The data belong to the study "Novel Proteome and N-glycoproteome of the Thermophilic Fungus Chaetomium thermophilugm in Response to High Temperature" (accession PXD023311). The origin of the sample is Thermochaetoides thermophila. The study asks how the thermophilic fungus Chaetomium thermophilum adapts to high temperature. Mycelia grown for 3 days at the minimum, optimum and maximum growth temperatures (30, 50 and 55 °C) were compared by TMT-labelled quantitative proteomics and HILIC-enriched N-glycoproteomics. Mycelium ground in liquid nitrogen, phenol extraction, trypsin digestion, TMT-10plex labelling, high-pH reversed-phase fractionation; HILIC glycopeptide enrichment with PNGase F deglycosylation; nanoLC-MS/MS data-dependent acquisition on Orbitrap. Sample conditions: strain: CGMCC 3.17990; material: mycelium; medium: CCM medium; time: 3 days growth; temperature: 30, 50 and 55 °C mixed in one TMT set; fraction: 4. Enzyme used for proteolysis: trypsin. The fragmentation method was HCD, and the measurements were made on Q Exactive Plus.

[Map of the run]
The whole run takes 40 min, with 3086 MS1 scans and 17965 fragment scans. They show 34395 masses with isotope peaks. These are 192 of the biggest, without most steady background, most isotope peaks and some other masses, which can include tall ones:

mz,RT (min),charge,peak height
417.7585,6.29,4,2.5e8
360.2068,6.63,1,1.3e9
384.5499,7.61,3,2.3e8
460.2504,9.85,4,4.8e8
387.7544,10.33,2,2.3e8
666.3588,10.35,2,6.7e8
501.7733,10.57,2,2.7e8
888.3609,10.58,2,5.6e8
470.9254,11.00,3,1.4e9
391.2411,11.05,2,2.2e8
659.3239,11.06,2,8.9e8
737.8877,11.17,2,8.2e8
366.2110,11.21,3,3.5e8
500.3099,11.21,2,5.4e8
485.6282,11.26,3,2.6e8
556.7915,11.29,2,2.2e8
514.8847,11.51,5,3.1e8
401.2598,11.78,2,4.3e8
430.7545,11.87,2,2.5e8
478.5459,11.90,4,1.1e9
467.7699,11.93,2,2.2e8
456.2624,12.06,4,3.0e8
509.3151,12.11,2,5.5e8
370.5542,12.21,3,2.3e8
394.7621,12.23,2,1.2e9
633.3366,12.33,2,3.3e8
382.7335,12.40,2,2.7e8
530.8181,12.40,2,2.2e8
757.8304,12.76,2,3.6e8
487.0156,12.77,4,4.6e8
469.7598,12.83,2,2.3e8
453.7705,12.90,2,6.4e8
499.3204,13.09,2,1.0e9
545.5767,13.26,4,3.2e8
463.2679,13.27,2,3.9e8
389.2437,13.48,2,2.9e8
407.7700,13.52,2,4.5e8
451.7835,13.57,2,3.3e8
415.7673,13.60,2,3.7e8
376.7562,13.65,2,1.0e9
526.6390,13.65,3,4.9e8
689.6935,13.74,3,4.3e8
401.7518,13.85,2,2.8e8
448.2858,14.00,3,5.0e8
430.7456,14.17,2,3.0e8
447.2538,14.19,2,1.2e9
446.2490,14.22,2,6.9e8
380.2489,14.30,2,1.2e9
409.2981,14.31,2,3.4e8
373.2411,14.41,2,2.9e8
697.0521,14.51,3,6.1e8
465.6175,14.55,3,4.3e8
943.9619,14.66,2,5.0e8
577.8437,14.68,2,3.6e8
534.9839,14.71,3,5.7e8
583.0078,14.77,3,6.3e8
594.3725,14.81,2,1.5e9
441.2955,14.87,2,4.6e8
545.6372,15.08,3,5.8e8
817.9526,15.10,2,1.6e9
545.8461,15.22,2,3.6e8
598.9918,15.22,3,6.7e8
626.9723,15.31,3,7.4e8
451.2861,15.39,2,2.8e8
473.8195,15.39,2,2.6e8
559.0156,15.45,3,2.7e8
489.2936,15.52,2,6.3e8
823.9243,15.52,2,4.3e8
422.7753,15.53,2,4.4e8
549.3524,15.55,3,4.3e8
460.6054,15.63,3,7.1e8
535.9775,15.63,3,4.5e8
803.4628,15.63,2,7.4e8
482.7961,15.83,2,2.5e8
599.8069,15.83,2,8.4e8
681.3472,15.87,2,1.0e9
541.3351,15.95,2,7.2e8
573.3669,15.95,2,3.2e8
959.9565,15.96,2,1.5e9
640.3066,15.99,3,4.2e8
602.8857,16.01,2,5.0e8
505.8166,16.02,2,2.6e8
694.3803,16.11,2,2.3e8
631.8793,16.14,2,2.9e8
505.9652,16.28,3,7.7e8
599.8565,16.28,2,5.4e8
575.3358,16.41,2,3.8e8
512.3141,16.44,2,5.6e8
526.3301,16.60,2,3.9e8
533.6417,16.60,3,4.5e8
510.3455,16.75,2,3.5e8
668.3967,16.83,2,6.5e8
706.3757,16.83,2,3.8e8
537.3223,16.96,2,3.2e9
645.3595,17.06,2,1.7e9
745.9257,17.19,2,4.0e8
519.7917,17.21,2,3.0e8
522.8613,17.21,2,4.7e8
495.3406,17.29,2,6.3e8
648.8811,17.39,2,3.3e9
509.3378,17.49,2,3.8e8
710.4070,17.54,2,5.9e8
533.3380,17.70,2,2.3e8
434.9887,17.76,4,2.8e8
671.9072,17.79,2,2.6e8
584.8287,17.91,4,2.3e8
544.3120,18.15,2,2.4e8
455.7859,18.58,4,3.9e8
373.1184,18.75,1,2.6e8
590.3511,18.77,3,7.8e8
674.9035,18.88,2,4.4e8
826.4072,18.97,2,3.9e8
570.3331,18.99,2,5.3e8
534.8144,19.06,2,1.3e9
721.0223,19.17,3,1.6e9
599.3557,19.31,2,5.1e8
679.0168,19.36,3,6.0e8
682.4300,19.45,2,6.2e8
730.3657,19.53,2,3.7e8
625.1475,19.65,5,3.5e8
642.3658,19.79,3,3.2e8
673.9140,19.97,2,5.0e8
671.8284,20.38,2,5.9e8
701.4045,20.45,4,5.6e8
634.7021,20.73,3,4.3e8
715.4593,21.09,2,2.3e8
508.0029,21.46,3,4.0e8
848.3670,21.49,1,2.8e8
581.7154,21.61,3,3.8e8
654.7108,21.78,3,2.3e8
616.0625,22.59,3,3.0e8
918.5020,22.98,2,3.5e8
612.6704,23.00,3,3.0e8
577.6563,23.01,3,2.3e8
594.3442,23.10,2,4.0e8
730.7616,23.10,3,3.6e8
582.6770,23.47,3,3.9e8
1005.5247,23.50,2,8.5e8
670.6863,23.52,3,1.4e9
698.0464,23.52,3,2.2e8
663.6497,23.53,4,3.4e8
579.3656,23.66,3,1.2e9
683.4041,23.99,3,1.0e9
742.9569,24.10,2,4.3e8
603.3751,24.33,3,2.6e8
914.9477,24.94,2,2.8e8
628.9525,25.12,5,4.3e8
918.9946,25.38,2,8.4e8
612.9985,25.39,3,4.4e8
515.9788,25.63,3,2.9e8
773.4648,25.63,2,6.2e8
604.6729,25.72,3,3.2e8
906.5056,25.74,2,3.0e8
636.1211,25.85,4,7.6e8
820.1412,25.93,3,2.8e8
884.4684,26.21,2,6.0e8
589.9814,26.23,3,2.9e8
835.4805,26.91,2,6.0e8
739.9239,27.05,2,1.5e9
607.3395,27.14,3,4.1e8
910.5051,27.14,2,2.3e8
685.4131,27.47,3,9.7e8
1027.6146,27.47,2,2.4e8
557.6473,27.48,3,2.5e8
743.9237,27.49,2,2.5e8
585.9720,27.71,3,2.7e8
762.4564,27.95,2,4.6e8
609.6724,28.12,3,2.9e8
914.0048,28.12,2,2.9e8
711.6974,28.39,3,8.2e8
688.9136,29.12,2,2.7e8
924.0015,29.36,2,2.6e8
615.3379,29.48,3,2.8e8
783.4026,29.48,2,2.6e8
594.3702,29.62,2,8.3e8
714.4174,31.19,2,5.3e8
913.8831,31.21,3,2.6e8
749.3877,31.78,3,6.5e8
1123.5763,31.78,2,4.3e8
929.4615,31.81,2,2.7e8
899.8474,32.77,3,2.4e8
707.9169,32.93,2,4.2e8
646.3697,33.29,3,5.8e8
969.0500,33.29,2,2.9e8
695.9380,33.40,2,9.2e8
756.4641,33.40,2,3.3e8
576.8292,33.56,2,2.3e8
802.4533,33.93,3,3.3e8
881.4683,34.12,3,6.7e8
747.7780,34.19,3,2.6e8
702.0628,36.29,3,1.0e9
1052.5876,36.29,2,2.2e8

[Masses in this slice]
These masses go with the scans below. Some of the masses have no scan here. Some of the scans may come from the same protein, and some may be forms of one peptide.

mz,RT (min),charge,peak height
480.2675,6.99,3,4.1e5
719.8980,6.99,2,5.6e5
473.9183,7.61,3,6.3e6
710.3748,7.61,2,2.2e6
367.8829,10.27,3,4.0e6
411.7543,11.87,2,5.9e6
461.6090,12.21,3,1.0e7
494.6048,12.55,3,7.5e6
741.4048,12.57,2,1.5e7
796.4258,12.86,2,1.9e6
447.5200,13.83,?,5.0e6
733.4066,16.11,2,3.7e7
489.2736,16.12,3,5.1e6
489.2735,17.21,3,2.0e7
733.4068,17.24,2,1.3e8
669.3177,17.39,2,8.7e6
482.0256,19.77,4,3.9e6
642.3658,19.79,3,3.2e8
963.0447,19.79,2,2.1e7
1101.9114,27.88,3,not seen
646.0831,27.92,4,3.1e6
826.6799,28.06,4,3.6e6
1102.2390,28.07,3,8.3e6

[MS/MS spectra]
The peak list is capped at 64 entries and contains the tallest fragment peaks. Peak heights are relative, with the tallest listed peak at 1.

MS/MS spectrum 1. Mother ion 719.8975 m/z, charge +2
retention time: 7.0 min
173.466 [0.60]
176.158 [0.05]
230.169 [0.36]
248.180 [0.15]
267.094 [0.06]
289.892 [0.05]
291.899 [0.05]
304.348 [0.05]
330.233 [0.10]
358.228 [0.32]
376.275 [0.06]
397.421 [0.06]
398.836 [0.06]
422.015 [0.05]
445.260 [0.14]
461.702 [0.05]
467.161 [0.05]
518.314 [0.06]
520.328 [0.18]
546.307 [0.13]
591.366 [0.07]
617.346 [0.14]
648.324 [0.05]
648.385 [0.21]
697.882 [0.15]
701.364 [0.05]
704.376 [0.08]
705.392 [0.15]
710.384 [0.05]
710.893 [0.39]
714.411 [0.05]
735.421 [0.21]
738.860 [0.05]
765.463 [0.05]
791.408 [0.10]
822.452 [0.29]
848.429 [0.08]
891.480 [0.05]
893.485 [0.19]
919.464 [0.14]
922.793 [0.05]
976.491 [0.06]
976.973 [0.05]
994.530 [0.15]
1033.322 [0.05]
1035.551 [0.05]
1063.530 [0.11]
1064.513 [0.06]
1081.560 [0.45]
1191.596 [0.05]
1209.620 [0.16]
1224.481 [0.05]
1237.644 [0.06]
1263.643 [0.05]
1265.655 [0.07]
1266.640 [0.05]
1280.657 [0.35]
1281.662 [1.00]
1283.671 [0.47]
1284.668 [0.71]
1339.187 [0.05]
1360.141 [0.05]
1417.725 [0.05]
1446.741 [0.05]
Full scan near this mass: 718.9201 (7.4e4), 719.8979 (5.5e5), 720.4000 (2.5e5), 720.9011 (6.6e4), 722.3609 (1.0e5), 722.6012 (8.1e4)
Marked peaks:
y10: 1081.56
precursor-H2O^2+: 710.89
cleaved tag: 230.17
b1: 358.23
y7: 822.45
y5: 648.39
y6: 735.42
y8: 893.49
y3: 520.33
y9: 994.53
b4: 617.35
b8: 919.46
b2: 445.26
b3: 546.31
b10: 1063.53
b6: 791.41
a1: 330.23
b7: 848.43
b5: 704.38
y4: 591.37
b9: 976.49
y1: 376.28
a3: 518.31
Candidates, best first:
1. [+229.1629]-QSTASSGAGSK[+229.1629], probability 99%

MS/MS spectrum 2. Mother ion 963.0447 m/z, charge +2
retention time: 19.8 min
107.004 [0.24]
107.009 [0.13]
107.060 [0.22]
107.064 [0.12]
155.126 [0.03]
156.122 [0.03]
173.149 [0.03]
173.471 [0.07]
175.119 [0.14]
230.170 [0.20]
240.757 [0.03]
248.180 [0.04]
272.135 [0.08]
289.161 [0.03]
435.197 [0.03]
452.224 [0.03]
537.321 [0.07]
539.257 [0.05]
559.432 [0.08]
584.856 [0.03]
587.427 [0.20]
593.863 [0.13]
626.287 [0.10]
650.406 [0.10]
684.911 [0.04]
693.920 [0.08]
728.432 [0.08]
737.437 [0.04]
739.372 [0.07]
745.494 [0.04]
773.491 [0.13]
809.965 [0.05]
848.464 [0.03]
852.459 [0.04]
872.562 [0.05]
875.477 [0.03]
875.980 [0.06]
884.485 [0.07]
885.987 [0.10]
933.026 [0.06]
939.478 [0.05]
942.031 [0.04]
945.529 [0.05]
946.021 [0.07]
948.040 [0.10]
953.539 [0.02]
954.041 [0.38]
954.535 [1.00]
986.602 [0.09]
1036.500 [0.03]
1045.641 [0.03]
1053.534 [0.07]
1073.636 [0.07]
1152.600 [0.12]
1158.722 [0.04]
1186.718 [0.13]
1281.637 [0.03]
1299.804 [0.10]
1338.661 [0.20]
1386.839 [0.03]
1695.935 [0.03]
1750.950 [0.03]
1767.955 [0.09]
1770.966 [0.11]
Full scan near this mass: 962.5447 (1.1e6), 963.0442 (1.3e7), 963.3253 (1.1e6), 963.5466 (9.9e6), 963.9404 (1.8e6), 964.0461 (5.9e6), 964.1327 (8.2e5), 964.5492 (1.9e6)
Marked peaks:
precursor-NH3^2+: 954.54
precursor-H2O^2+: 954.04
y12: 1338.66
b1: 587.43
cleaved tag: 230.17
y1: 175.12
b7^2+: 593.86
b7: 1186.72
b3: 773.49
y10: 1152.60
b8^2+: 650.41
y5: 626.29
b8: 1299.80
b5: 986.60
b9^2+: 693.92
b10-H2O^2+: 728.43
a1: 559.43
y2-NH3: 272.14
b6^2+: 537.32
y9: 1053.53
y6: 739.37
b6: 1073.64
b12^2+: 875.98
b4: 872.56
y4: 539.26
b11-H2O^2+: 809.97
b10^2+: 737.44
b9-H2O^2+: 684.91
a3: 745.49
y7: 852.46
a7: 1158.72
b7-H2O^2+: 584.86
y9-NH3: 1036.50
b9: 1386.84
a6: 1045.64
y3: 452.22
y11: 1281.64
y2: 289.16
y3-NH3: 435.20
Candidates, best first:
1. [+229.1629]-K[+229.1629]GEVNSIISSYNR, probability 99%

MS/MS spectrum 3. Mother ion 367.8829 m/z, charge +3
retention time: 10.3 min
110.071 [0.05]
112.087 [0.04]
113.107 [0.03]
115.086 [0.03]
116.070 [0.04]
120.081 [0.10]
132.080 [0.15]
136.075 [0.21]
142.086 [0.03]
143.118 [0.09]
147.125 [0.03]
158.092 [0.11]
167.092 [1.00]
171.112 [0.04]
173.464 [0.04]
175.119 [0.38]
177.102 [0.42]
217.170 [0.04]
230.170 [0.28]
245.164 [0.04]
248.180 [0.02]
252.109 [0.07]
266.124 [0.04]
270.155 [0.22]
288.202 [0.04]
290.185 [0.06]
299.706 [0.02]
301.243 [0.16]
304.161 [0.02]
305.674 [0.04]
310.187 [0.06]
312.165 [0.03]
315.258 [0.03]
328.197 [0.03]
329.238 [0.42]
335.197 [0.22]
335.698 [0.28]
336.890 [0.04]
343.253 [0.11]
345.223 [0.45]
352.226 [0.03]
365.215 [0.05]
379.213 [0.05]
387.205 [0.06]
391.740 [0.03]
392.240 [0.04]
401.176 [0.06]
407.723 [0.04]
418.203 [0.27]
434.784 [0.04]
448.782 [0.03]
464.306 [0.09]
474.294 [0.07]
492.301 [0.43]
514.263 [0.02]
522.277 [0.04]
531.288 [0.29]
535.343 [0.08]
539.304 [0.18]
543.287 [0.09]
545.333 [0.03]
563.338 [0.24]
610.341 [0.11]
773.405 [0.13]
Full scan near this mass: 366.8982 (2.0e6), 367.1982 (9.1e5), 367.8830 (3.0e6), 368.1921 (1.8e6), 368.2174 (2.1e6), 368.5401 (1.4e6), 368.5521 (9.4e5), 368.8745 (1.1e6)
Marked peaks:
y3: 345.22
b2: 492.30
b1: 329.24
y1: 175.12
cleaved tag: 230.17
b3: 563.34
y4^2+: 270.16
immonium Y: 136.08
y4: 539.30
a1: 301.24
y6: 773.41
y5: 610.34
y1-NH3: 158.09
int. GL-CO: 143.12
a2: 464.31
a3: 535.34
int. H[+57.0215]G: 252.11
b2-H2O: 474.29
y6^2+: 387.21
immonium H: 110.07
b4^2+: 379.21
y5^2+: 305.67
y2: 288.20
int. AH[+57.0215]: 266.12
immonium R-NH3: 112.09
int. GL: 171.11
b5^2+: 407.72
y4-NH3: 522.28
y3-NH3: 328.20
b3-H2O: 545.33
Candidates, best first:
1. [+229.1629]-VYAH[+57.0215]GLR, probability 90%

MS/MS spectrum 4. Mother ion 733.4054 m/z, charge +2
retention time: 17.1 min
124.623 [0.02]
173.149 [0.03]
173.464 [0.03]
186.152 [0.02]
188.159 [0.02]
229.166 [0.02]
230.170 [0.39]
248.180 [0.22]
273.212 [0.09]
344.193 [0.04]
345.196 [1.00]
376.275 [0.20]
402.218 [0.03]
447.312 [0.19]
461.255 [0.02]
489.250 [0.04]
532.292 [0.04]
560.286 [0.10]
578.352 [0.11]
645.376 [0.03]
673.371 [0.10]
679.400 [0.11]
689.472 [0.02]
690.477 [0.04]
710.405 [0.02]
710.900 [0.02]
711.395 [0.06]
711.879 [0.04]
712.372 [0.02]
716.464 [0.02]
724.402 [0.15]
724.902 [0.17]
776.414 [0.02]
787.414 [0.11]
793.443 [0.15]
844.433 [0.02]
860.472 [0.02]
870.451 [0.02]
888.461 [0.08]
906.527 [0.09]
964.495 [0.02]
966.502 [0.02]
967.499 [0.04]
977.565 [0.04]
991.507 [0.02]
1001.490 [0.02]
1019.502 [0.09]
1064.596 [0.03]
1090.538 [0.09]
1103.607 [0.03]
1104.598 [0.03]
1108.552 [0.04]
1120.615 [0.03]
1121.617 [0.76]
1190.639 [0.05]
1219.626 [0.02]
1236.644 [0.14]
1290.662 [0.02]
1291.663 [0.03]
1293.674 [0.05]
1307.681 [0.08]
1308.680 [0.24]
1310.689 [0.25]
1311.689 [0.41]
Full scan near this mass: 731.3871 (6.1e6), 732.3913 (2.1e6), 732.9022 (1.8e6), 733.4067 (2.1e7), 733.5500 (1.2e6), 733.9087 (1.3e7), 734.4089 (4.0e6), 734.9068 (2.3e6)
Marked peaks:
b1: 345.20
y9: 1121.62
cleaved tag: 230.17
y1: 376.28
y2: 447.31
precursor-H2O^2+ 13C: 724.90
y5: 793.44
precursor-H2O^2+: 724.40
y4: 679.40
b6: 787.41
y3: 578.35
b4: 560.29
b5: 673.37
b9: 1090.54
y6: 906.53
b8: 1019.50
b7: 888.46
a4: 532.29
b3: 489.25
y7: 977.57
a5: 645.38
y9-NH3: 1104.60
y8: 1064.60
b2: 402.22
y9-H2O: 1103.61
a8: 991.51
b7-H2O: 870.45
b8-H2O: 1001.49
a3: 461.26
a7: 860.47
y5-NH3: 776.41
Candidates, best first:
1. [+229.1629]-N[+0.9840]GSALNTMAK[+229.1629], probability 99%

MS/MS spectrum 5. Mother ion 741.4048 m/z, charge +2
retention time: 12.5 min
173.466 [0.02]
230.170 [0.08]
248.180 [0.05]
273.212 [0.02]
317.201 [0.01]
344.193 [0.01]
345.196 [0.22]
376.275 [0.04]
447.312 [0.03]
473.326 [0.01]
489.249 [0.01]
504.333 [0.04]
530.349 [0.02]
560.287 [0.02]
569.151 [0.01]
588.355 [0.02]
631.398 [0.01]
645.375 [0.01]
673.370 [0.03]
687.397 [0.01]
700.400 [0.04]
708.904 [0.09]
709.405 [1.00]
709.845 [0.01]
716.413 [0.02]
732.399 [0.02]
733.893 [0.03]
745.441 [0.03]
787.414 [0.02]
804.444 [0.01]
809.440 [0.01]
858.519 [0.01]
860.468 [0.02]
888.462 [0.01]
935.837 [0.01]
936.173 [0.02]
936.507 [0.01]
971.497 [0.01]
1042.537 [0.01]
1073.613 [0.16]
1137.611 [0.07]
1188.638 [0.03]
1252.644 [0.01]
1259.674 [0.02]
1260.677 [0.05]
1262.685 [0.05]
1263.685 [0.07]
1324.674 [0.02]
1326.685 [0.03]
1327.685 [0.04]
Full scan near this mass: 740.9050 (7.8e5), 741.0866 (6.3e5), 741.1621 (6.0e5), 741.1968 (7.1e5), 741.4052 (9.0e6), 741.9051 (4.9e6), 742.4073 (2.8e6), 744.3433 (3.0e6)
Against scan 4, the neutral mass is about 16.00 Da heavier. Recurring here: that scan's b1, b3, b4, b5, b6, b7, y1 and y2. Moved by the same mass: scan 4's y5 to 809.44, y9 to 1137.61.
Marked peaks:
precursor-CH4SO^2+: 709.41
b1: 345.20
y9-CH4SO: 1073.61
cleaved tag: 230.17
y9: 1137.61
y1: 376.28
b5: 673.37
y2: 447.31
y5-CH4SO: 745.44
b6: 787.41
y3-CH4SO: 530.35
precursor-H2O^2+: 732.40
b4: 560.29
a7: 860.47
b7: 888.46
y6-CH4SO: 858.52
a5: 645.38
a1: 317.20
b9-CH4SO: 1042.54
b8-CH4SO: 971.50
y5: 809.44
b3: 489.25
y4-CH4SO: 631.40
Candidates, best first:
1. [+229.1629]-N[+0.9840]GSALNTM[+15.9949]AK[+229.1629], probability 99%

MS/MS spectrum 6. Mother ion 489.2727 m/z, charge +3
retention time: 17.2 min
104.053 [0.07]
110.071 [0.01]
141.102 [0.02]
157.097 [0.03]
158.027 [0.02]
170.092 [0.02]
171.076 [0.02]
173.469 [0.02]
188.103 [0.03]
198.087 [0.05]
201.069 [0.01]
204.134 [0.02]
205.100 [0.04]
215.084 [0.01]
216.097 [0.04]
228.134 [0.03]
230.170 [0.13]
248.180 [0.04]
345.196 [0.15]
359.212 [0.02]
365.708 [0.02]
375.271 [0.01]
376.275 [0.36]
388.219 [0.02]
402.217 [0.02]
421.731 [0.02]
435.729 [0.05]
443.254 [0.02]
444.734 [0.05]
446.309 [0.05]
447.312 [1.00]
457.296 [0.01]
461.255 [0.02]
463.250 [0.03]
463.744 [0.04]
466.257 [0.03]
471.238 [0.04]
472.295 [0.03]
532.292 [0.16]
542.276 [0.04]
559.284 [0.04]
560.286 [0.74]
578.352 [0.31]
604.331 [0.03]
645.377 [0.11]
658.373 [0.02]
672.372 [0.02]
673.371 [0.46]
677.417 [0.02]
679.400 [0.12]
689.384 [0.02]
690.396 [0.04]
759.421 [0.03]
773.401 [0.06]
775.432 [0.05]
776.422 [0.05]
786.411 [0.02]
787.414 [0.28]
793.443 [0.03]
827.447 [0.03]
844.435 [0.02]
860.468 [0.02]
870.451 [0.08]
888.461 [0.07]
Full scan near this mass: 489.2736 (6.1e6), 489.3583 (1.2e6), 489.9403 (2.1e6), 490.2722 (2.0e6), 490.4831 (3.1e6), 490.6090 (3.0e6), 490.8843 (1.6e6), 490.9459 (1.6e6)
Same neutral mass as scan 4, at another charge and at about the same time. The peaks in common include scan 4's b5, b6, b7, y1, y2, y3, y4 and y5.
Marked peaks:
y2: 447.31
b4: 560.29
b5: 673.37
y1: 376.28
y3: 578.35
b6: 787.41
a4: 532.29
b1: 345.20
cleaved tag: 230.17
y4: 679.40
a5: 645.38
b7-H2O: 870.45
b7: 888.46
immonium M: 104.05
int. NT-H2O: 198.09
y5-H2O: 775.43
y5-NH3: 776.42
int. NT: 216.10
b4-H2O: 542.28
b3-H2O: 471.24
y5: 793.44
a6: 759.42
int. LN: 228.13
int. NT-CO: 188.10
a7: 860.47
y5-H2O^2+: 388.22
a3: 461.26
b2: 402.22
Candidates, best first:
1. [+229.1629]-N[+0.9840]GSALNTMAK[+229.1629], probability 99%

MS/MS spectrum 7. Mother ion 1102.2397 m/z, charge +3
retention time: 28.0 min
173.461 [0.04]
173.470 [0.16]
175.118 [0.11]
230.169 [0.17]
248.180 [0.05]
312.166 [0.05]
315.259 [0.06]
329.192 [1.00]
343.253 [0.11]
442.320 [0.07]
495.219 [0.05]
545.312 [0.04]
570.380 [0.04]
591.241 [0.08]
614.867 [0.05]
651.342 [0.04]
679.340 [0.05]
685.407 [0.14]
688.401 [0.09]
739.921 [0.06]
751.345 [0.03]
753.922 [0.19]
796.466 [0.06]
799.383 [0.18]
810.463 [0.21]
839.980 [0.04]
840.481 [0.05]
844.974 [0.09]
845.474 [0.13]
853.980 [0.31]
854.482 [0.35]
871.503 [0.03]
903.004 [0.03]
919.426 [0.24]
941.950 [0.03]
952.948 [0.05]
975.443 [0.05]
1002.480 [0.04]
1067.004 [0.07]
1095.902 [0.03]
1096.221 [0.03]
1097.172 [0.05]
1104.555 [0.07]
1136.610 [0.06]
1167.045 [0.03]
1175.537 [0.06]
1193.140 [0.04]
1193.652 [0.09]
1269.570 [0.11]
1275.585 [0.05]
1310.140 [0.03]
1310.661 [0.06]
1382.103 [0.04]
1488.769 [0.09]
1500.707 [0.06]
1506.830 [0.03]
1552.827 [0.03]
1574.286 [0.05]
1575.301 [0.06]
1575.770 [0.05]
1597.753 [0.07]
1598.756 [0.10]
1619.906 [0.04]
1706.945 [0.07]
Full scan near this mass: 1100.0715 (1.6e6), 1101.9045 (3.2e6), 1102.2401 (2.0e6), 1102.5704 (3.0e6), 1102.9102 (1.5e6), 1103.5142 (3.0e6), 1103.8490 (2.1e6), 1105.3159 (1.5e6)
Marked peaks:
y3: 329.19
b12^2+ 13C: 854.48
b12^2+: 853.98
y9: 919.43
b11^2+: 810.46
b10^2+: 753.92
y16^2+: 799.38
cleaved tag: 230.17
b5: 685.41
b12-NH3^2+: 845.47
b1: 343.25
y1: 175.12
y16 13C: 1598.76
b12-H2O^2+: 844.97
b19^2+ 13C: 1193.65
b9^2+: 688.40
int. PAGSYD: 591.24
b12: 1706.95
b2: 442.32
y16: 1597.75
y15: 1500.71
a1: 315.26
b18^2+: 1136.61
int. PPQGD: 495.22
y13: 1275.59
b8^2+: 614.87
y3-NH3: 312.17
b19^2+: 1193.14
b4: 570.38
b11: 1619.91
y7: 751.35
y23^2+: 1310.14
precursor-H2O^3+: 1095.90
precursor-NH3^3+: 1096.22
b10: 1506.83
Candidates, best first:
1. [+229.1629]-LVGADGK[+229.1629]EFMLSPPQGDALPAGSYDPGR at M+1, probability 99%

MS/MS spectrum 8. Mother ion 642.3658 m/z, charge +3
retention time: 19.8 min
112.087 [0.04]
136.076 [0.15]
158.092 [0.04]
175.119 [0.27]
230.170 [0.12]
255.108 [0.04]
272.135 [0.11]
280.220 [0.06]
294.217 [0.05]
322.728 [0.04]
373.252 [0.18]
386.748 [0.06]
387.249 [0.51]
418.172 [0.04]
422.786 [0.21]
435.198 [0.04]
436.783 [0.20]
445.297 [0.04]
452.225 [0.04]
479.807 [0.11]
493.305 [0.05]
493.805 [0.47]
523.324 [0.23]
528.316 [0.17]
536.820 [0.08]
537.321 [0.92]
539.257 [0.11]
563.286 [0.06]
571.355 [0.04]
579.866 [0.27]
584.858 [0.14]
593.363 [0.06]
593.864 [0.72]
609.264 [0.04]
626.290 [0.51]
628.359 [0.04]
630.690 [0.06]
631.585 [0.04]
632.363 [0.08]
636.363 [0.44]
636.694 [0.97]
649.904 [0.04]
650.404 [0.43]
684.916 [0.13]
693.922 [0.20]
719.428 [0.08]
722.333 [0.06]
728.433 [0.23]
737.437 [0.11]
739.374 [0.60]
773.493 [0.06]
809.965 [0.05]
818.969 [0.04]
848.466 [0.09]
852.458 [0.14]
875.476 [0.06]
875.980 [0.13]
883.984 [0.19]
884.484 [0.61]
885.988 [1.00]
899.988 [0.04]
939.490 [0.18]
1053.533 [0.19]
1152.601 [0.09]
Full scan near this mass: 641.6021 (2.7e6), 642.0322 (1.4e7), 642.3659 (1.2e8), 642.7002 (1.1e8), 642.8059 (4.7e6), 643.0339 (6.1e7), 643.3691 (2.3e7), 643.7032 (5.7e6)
The same neutral mass as scan 2, in a different charge state and at about the same time. Shared peaks include scan 2's y1, y3, y4, y5, y6, y7, y9 and y10.
Marked peaks:
precursor-NH3^3+: 636.69
b6^2+: 537.32
b7^2+: 593.86
y6: 739.37
b3^2+: 387.25
y5: 626.29
b5^2+: 493.81
precursor-H2O^3+: 636.36
b8^2+: 650.40
y1: 175.12
b10-H2O^2+: 728.43
b9^2+: 693.92
b4^2+: 436.78
y9: 1053.53
y8: 939.49
b6-H2O^2+: 528.32
immonium Y: 136.08
b7-H2O^2+: 584.86
y7: 852.46
b9-H2O^2+: 684.92
cleaved tag: 230.17
y4: 539.26
y2-NH3: 272.14
b10^2+: 737.44
y10: 1152.60
b3: 773.49
b11-H2O^2+: 809.97
b1^2+: 294.22
y1-NH3: 158.09
y3: 452.23
b11^2+: 818.97
immonium R-NH3: 112.09
y3-NH3: 435.20
b2^2+: 322.73
y5-NH3: 609.26
Candidates, best first:
1. [+229.1629]-K[+229.1629]GEVNSIISSYNR, probability 99%

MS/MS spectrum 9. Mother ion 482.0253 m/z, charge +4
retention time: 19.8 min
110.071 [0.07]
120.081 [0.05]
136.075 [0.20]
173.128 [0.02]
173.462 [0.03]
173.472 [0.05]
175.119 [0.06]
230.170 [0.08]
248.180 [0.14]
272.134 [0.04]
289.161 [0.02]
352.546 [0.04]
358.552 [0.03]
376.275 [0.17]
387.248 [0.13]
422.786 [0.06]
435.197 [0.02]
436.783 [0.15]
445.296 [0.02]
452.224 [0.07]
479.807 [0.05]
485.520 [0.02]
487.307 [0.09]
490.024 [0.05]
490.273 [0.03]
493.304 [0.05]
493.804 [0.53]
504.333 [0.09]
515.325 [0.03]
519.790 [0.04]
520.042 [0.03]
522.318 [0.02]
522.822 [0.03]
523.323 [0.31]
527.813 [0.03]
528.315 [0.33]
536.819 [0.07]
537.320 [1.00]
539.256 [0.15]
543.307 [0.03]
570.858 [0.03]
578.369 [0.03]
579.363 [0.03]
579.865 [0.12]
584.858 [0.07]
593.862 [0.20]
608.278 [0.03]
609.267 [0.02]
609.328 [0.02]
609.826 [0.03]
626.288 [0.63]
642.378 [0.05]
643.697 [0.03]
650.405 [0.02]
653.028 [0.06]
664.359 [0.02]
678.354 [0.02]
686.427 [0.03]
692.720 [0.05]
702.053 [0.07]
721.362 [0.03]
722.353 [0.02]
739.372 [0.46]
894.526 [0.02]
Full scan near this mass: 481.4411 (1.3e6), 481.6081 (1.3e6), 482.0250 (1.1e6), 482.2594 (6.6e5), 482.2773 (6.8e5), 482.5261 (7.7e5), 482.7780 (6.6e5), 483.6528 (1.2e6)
Same neutral mass as scan 2, in a different charge state and at about the same time. Shared peaks include scan 2's b7^2+, b8^2+, y1, y2, y3, y4, y5 and y6.
Marked peaks:
b6^2+: 537.32
y5: 626.29
b5^2+: 493.80
y6: 739.37
b6-H2O^2+: 528.32
immonium Y: 136.08
b7^2+: 593.86
y4: 539.26
b4^2+: 436.78
b3^2+: 387.25
cleaved tag: 230.17
b7-H2O^2+: 584.86
y3: 452.22
y1: 175.12
y2-NH3: 272.13
y6-H2O: 721.36
y5-H2O: 608.28
b8^2+: 650.41
y3-NH3: 435.20
y2: 289.16
y5-NH3: 609.27
Candidates, best first:
1. [+229.1629]-K[+229.1629]GEVNSIISSYNR, probability 99%

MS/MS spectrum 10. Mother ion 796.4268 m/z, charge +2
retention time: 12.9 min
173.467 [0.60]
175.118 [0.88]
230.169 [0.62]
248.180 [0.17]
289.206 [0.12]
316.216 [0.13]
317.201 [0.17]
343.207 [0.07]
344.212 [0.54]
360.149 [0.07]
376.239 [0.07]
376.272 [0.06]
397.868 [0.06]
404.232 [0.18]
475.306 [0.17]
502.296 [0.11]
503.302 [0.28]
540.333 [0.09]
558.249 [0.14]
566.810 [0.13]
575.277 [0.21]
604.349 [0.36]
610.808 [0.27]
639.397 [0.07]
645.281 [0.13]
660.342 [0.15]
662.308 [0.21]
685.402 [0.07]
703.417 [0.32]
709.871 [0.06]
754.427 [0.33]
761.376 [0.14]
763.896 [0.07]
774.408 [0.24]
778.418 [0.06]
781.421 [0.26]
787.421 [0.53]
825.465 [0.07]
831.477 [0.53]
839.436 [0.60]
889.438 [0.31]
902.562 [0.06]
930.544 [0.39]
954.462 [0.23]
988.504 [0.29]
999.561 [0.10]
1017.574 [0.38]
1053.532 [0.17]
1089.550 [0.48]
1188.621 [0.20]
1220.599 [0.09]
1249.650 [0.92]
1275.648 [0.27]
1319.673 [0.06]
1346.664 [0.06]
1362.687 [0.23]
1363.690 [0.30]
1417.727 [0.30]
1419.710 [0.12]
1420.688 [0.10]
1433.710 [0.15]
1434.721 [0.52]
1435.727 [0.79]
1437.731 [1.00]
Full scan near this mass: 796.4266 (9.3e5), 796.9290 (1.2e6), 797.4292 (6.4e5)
Marked peaks:
y1: 175.12
cleaved tag: 230.17
precursor-H2O^2+: 787.42
b6: 831.48
y10: 1089.55
b7: 930.54
b8: 1017.57
b4: 604.35
b5: 703.42
y8: 889.44
b12: 1417.73
y9: 988.50
b3: 503.30
y12: 1275.65
y6: 662.31
y5: 575.28
y11: 1188.62
b2: 404.23
a3: 475.31
b1: 317.20
y5-NH3: 558.25
y7: 761.38
y6-NH3: 645.28
a1: 289.21
b8-H2O: 999.56
a2: 376.24
b5-H2O: 685.40
y3-NH3: 360.15
Candidates, best first:
1. [+229.1629]-SSVTVQVSPTSDR, probability 99%

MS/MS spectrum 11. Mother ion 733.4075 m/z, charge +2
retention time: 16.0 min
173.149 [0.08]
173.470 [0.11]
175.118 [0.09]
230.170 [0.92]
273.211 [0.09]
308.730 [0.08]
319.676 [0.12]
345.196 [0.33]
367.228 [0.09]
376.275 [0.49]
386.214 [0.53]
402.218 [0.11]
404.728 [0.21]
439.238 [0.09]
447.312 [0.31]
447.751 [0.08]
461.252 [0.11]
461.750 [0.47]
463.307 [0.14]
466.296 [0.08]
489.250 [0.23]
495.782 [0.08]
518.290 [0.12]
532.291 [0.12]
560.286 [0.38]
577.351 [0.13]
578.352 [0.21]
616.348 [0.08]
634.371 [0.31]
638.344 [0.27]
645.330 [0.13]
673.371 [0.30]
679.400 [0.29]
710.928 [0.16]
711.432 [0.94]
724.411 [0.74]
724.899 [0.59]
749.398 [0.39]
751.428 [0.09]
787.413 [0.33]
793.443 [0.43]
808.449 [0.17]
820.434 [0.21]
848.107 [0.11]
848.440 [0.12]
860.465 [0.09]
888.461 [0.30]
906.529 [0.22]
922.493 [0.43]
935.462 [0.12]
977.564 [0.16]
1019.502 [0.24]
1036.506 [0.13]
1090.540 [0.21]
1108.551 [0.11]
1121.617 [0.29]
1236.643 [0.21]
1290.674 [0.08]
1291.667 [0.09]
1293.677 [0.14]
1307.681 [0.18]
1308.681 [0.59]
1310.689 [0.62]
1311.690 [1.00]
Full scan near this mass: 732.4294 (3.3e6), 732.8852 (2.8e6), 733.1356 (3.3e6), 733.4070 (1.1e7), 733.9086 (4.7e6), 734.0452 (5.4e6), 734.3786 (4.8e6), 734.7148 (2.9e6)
Same neutral mass as scan 6, at another charge. Recurring here: scan 6's b5, b6, b7, y1, y2, y3, y4 and y5.
Marked peaks:
cleaved tag: 230.17
precursor-NH3^2+: 724.90
y1: 376.28
y5: 793.44
b4: 560.29
b1: 345.20
b6: 787.41
y2: 447.31
b7: 888.46
b5: 673.37
y4: 679.40
y9: 1121.62
b8: 1019.50
b3: 489.25
y6: 906.53
b9: 1090.54
y3: 578.35
y7: 977.56
a4: 532.29
a3: 461.25
b2: 402.22
a7: 860.47
Candidates, best first:
1. [+229.1629]-N[+0.9840]GSALNTMAK[+229.1629], probability 99%

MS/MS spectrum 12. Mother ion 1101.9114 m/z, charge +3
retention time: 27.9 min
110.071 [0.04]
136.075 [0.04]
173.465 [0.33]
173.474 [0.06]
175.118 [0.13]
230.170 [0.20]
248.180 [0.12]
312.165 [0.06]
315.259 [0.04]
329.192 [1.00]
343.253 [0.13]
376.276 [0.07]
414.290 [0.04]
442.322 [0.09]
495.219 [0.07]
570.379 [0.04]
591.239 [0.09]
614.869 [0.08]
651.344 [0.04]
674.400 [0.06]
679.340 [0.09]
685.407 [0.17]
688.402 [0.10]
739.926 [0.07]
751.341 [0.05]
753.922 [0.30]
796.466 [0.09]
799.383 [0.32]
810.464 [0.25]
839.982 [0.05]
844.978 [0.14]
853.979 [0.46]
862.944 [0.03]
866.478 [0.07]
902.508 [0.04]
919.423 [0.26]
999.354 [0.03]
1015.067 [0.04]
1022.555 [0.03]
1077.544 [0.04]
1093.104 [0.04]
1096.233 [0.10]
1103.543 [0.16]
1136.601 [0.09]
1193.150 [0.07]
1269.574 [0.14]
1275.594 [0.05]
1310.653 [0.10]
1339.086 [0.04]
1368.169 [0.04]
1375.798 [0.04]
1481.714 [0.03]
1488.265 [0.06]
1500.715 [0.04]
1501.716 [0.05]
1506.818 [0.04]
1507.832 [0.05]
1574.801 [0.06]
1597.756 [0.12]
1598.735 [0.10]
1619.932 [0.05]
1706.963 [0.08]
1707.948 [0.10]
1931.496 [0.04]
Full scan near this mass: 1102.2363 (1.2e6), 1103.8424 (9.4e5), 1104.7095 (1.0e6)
Marked peaks:
y3: 329.19
b12^2+: 853.98
y16^2+: 799.38
b10^2+: 753.92
y9: 919.42
b11^2+: 810.46
cleaved tag: 230.17
b5: 685.41
y11: 1103.54
b12-H2O^2+: 844.98
y1: 175.12
b1: 343.25
y16: 1597.76
b9^2+: 688.40
precursor-NH3^3+: 1096.23
int. PAGSYD: 591.24
b18^2+: 1136.60
b2: 442.32
b8^2+: 614.87
b12: 1706.96
b19^2+: 1193.15
int. PPQGD: 495.22
b25^2+: 1488.27
y3-NH3: 312.17
b11: 1619.93
b10 13C: 1507.83
y13: 1275.59
y15 13C: 1501.72
y7: 751.34
y15: 1500.72
b15^2+: 1015.07
b13^2+: 902.51
b4: 570.38
a1: 315.26
b10: 1506.82
immonium Y: 136.08
b9: 1375.80
Candidates, best first:
1. [+229.1629]-LVGADGK[+229.1629]EFMLSPPQGDALPAGSYDPGR, probability 90%

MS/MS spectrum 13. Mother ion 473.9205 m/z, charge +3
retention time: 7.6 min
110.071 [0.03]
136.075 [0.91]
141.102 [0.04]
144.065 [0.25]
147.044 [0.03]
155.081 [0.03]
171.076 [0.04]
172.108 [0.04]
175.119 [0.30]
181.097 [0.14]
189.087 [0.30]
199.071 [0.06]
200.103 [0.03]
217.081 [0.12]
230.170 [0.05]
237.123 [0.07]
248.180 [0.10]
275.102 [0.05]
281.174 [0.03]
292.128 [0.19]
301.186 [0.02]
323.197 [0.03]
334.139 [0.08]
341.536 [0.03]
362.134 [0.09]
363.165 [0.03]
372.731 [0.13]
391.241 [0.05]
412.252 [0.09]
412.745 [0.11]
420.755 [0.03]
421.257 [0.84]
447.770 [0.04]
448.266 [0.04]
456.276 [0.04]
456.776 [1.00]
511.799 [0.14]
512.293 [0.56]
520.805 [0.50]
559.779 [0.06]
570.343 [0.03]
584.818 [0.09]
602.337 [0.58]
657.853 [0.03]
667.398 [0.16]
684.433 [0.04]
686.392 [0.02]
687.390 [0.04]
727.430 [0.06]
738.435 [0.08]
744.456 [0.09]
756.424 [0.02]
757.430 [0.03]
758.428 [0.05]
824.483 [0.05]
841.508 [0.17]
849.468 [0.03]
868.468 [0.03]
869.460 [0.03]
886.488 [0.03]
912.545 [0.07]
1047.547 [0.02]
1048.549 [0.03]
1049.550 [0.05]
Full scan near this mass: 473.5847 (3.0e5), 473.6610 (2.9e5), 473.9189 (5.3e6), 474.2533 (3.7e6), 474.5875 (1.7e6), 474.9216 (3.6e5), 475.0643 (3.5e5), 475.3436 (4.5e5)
Marked peaks:
y6^2+: 456.78
immonium Y: 136.08
y5^2+: 421.26
y8^2+: 602.34
y7-NH3^2+: 512.29
y7^2+: 520.81
y1: 175.12
a2: 189.09
int. YQ: 292.13
y5: 841.51
int. PPK[+229.1629]D: 667.40
y7-H2O^2+: 511.80
y4^2+: 372.73
b2: 217.08
y5-NH3^2+: 412.75
b3-H2O: 362.13
y5-H2O^2+: 412.25
y4: 744.46
y6: 912.55
b2-H2O: 199.07
y4-NH3: 727.43
cleaved tag: 230.17
y5-NH3: 824.48
int. QA-CO: 172.11
y6-NH3^2+: 448.27
y6-H2O^2+: 447.77
int. YQA: 363.17
int. QA: 200.10
int. PK[+229.1629]D: 570.34
Candidates, best first:
1. DTYQAPPK[+229.1629]DR, probability 99%

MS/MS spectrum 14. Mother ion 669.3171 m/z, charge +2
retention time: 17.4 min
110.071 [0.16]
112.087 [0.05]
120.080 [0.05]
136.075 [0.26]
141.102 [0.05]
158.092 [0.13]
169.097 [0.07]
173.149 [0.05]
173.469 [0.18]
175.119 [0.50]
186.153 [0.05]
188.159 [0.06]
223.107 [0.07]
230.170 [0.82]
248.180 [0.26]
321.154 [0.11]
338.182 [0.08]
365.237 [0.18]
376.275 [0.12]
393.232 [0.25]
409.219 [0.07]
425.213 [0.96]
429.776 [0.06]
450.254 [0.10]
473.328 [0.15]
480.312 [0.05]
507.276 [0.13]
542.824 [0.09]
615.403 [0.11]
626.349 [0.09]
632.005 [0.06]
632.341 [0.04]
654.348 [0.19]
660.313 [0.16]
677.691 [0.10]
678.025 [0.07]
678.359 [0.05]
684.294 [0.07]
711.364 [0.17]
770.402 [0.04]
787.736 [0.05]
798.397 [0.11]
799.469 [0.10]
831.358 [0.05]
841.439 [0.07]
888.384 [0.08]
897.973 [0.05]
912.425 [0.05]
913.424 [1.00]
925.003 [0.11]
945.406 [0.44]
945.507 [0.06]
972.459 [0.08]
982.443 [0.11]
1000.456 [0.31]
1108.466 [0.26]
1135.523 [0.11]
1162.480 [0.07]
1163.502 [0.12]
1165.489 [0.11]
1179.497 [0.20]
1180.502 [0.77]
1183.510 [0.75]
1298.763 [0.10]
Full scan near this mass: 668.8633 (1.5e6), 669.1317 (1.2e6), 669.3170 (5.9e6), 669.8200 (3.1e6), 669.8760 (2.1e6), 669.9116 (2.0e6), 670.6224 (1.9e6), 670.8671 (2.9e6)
Marked peaks:
b7: 913.42
y3: 425.21
cleaved tag: 230.17
y1: 175.12
y9: 945.41
b8: 1000.46
immonium Y: 136.08
b1: 393.23
b4: 654.35
a1: 365.24
b5: 711.36
precursor-H2O^2+: 660.31
b3: 507.28
y1-NH3: 158.09
b8-H2O: 982.44
b6: 798.40
y2-NH3: 321.15
b2: 450.25
a4: 626.35
y8: 888.38
y2: 338.18
a8: 972.46
y6: 684.29
immonium R-NH3: 112.09
immonium F: 120.08
y7: 831.36
a6: 770.40
Candidates, best first:
1. [+229.1629]-YGGFGSDSYR, probability 99%

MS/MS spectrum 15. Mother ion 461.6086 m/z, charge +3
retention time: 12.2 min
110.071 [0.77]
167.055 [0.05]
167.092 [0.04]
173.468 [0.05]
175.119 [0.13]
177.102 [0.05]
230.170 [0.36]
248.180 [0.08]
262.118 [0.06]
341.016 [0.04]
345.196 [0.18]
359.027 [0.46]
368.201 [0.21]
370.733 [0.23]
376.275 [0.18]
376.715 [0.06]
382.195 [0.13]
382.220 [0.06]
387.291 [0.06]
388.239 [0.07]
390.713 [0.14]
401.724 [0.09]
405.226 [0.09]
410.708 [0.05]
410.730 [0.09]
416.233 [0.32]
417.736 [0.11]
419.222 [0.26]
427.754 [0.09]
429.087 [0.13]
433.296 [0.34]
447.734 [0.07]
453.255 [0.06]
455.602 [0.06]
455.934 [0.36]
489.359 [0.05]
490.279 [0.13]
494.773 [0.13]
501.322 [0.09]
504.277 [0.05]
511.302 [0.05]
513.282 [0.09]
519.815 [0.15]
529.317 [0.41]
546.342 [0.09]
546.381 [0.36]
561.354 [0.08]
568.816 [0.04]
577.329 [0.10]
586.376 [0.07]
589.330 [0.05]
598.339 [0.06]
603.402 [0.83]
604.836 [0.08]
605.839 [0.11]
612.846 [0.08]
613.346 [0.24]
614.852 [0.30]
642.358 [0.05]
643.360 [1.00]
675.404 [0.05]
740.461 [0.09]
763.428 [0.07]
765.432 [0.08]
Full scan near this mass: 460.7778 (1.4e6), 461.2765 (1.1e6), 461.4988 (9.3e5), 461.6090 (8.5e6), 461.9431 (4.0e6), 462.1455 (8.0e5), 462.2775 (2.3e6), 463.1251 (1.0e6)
Marked peaks:
b4: 643.36
immonium H: 110.07
b3: 529.32
precursor-NH3^3+: 455.93
cleaved tag: 230.17
y3: 546.38
b2: 416.23
b5^2+: 419.22
y4^2+: 370.73
b1: 345.20
y1: 376.28
y7^2+: 519.82
y5^2+: 427.75
a3: 501.32
y4: 740.46
a2: 388.24
b6^2+: 447.73
precursor-H2O^3+: 455.60
b7^2+: 504.28
b5-NH3^2+: 410.71
b3-H2O: 511.30
y2: 489.36
Candidates, best first:
1. [+229.1629]-DALNH[+57.0215]GLK[+229.1629], probability 50%
2. something else, probability 50%

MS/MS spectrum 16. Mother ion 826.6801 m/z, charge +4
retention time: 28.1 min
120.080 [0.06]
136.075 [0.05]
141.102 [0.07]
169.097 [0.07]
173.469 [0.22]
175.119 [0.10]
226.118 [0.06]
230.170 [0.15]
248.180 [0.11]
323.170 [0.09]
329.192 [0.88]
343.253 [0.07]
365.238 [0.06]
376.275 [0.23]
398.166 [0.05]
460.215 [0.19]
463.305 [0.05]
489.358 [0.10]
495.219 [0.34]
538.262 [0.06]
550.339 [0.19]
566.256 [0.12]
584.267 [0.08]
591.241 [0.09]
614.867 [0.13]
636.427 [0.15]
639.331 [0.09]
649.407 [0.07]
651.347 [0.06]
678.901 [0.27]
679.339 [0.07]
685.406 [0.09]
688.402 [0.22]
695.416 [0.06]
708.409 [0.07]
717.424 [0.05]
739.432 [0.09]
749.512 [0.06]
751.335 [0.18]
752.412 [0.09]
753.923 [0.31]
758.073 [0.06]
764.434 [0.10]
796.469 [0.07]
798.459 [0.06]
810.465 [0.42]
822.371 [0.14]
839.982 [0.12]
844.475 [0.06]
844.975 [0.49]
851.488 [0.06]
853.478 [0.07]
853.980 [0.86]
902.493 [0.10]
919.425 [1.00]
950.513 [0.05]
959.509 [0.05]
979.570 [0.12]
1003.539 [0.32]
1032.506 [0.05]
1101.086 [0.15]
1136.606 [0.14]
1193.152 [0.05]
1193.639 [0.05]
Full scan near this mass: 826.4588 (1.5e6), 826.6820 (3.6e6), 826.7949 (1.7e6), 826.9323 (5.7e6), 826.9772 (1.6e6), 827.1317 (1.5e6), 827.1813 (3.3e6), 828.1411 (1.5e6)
Same neutral mass as scan 12, in a different charge state and at about the same time. Shared peaks include that scan's b11^2+, b12^2+, b18^2+, b19^2+, y1, y3, y7 and y9.
Marked peaks:
y9: 919.43
y3: 329.19
b12^2+: 853.98
b12-H2O^2+: 844.98
b11^2+: 810.47
int. PPQGD: 495.22
b10^2+: 753.92
b9^2+: 688.40
y9^2+: 460.22
y7: 751.34
cleaved tag: 230.17
b17^2+: 1101.09
b18^2+: 1136.61
y8: 822.37
b8^2+: 614.87
int. PPQGDA: 566.26
y1: 175.12
b5: 685.41
int. PPQ: 323.17
int. PAGSYD: 591.24
int. PA-CO: 141.10
int. PA: 169.10
b1: 343.25
int. PQ: 226.12
immonium F: 120.08
immonium Y: 136.08
int. PQGD: 398.17
b19^2+: 1193.15
y10: 1032.51
Candidates, best first:
1. [+229.1629]-LVGADGK[+229.1629]EFMLSPPQGDALPAGSYDPGR, probability 99%

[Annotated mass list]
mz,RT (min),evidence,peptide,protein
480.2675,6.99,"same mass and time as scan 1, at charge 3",[+229.1629]-QSTASSGAGSK[+229.1629],ENTH domain-containing protein (G0SBZ9)
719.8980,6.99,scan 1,[+229.1629]-QSTASSGAGSK[+229.1629],ENTH domain-containing protein (G0SBZ9)
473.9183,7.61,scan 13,DTYQAPPK[+229.1629]DR,"Aconitate hydratase, mitochondrial (G0SB45)"
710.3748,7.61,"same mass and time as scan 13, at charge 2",DTYQAPPK[+229.1629]DR,"Aconitate hydratase, mitochondrial (G0SB45)"
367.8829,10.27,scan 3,[+229.1629]-VYAH[+57.0215]GLR,"Aconitate hydratase, mitochondrial (G0SB45)"
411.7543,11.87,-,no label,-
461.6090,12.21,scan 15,[+229.1629]-DALNH[+57.0215]GLK[+229.1629] (only a guess),"Aconitate hydratase, mitochondrial (G0SB45), if the peptide is right"
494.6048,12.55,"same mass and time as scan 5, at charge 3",[+229.1629]-N[+0.9840]GSALNTM[+15.9949]AK[+229.1629],"Aconitate hydratase, mitochondrial (G0SB45)"
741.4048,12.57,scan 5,[+229.1629]-N[+0.9840]GSALNTM[+15.9949]AK[+229.1629],"Aconitate hydratase, mitochondrial (G0SB45)"
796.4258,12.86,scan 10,[+229.1629]-SSVTVQVSPTSDR,"Aconitate hydratase, mitochondrial (G0SB45)"
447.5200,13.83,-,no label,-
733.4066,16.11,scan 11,[+229.1629]-N[+0.9840]GSALNTMAK[+229.1629],"Aconitate hydratase, mitochondrial (G0SB45)"
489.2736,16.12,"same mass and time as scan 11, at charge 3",[+229.1629]-N[+0.9840]GSALNTMAK[+229.1629],"Aconitate hydratase, mitochondrial (G0SB45)"
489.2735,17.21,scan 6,[+229.1629]-N[+0.9840]GSALNTMAK[+229.1629],"Aconitate hydratase, mitochondrial (G0SB45)"
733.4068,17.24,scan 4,[+229.1629]-N[+0.9840]GSALNTMAK[+229.1629],"Aconitate hydratase, mitochondrial (G0SB45)"
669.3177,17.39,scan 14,[+229.1629]-YGGFGSDSYR,ENTH domain-containing protein (G0SBZ9)
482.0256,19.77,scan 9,[+229.1629]-K[+229.1629]GEVNSIISSYNR,"Aconitate hydratase, mitochondrial (G0SB45)"
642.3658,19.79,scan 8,[+229.1629]-K[+229.1629]GEVNSIISSYNR,"Aconitate hydratase, mitochondrial (G0SB45)"
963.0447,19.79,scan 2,[+229.1629]-K[+229.1629]GEVNSIISSYNR,"Aconitate hydratase, mitochondrial (G0SB45)"
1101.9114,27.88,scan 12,[+229.1629]-LVGADGK[+229.1629]EFMLSPPQGDALPAGSYDPGR,"Aconitate hydratase, mitochondrial (G0SB45)"
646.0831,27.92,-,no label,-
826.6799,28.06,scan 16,[+229.1629]-LVGADGK[+229.1629]EFMLSPPQGDALPAGSYDPGR,"Aconitate hydratase, mitochondrial (G0SB45)"
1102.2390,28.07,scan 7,[+229.1629]-LVGADGK[+229.1629]EFMLSPPQGDALPAGSYDPGR at M+1,"Aconitate hydratase, mitochondrial (G0SB45)"

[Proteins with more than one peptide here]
- Scans 1 and 14: 2 peptides of ENTH domain-containing protein (CTHT_0055380, G0SBZ9, Chaetomium thermophilum). These scans cover residues 185-194 and 422-432 of its 506 residues.
- Scans 2, 3, 4, 5, 6, 7, 8, 9, 10, 11, 12, 13 and 16: 6 peptides of Aconitate hydratase, mitochondrial (CTHT_0048840, G0SB45, Chaetomium thermophilum). These scans cover residues 305-311, 446-458, 498-548 and 751-760 of its 764 residues. Scan 15 may belong here too.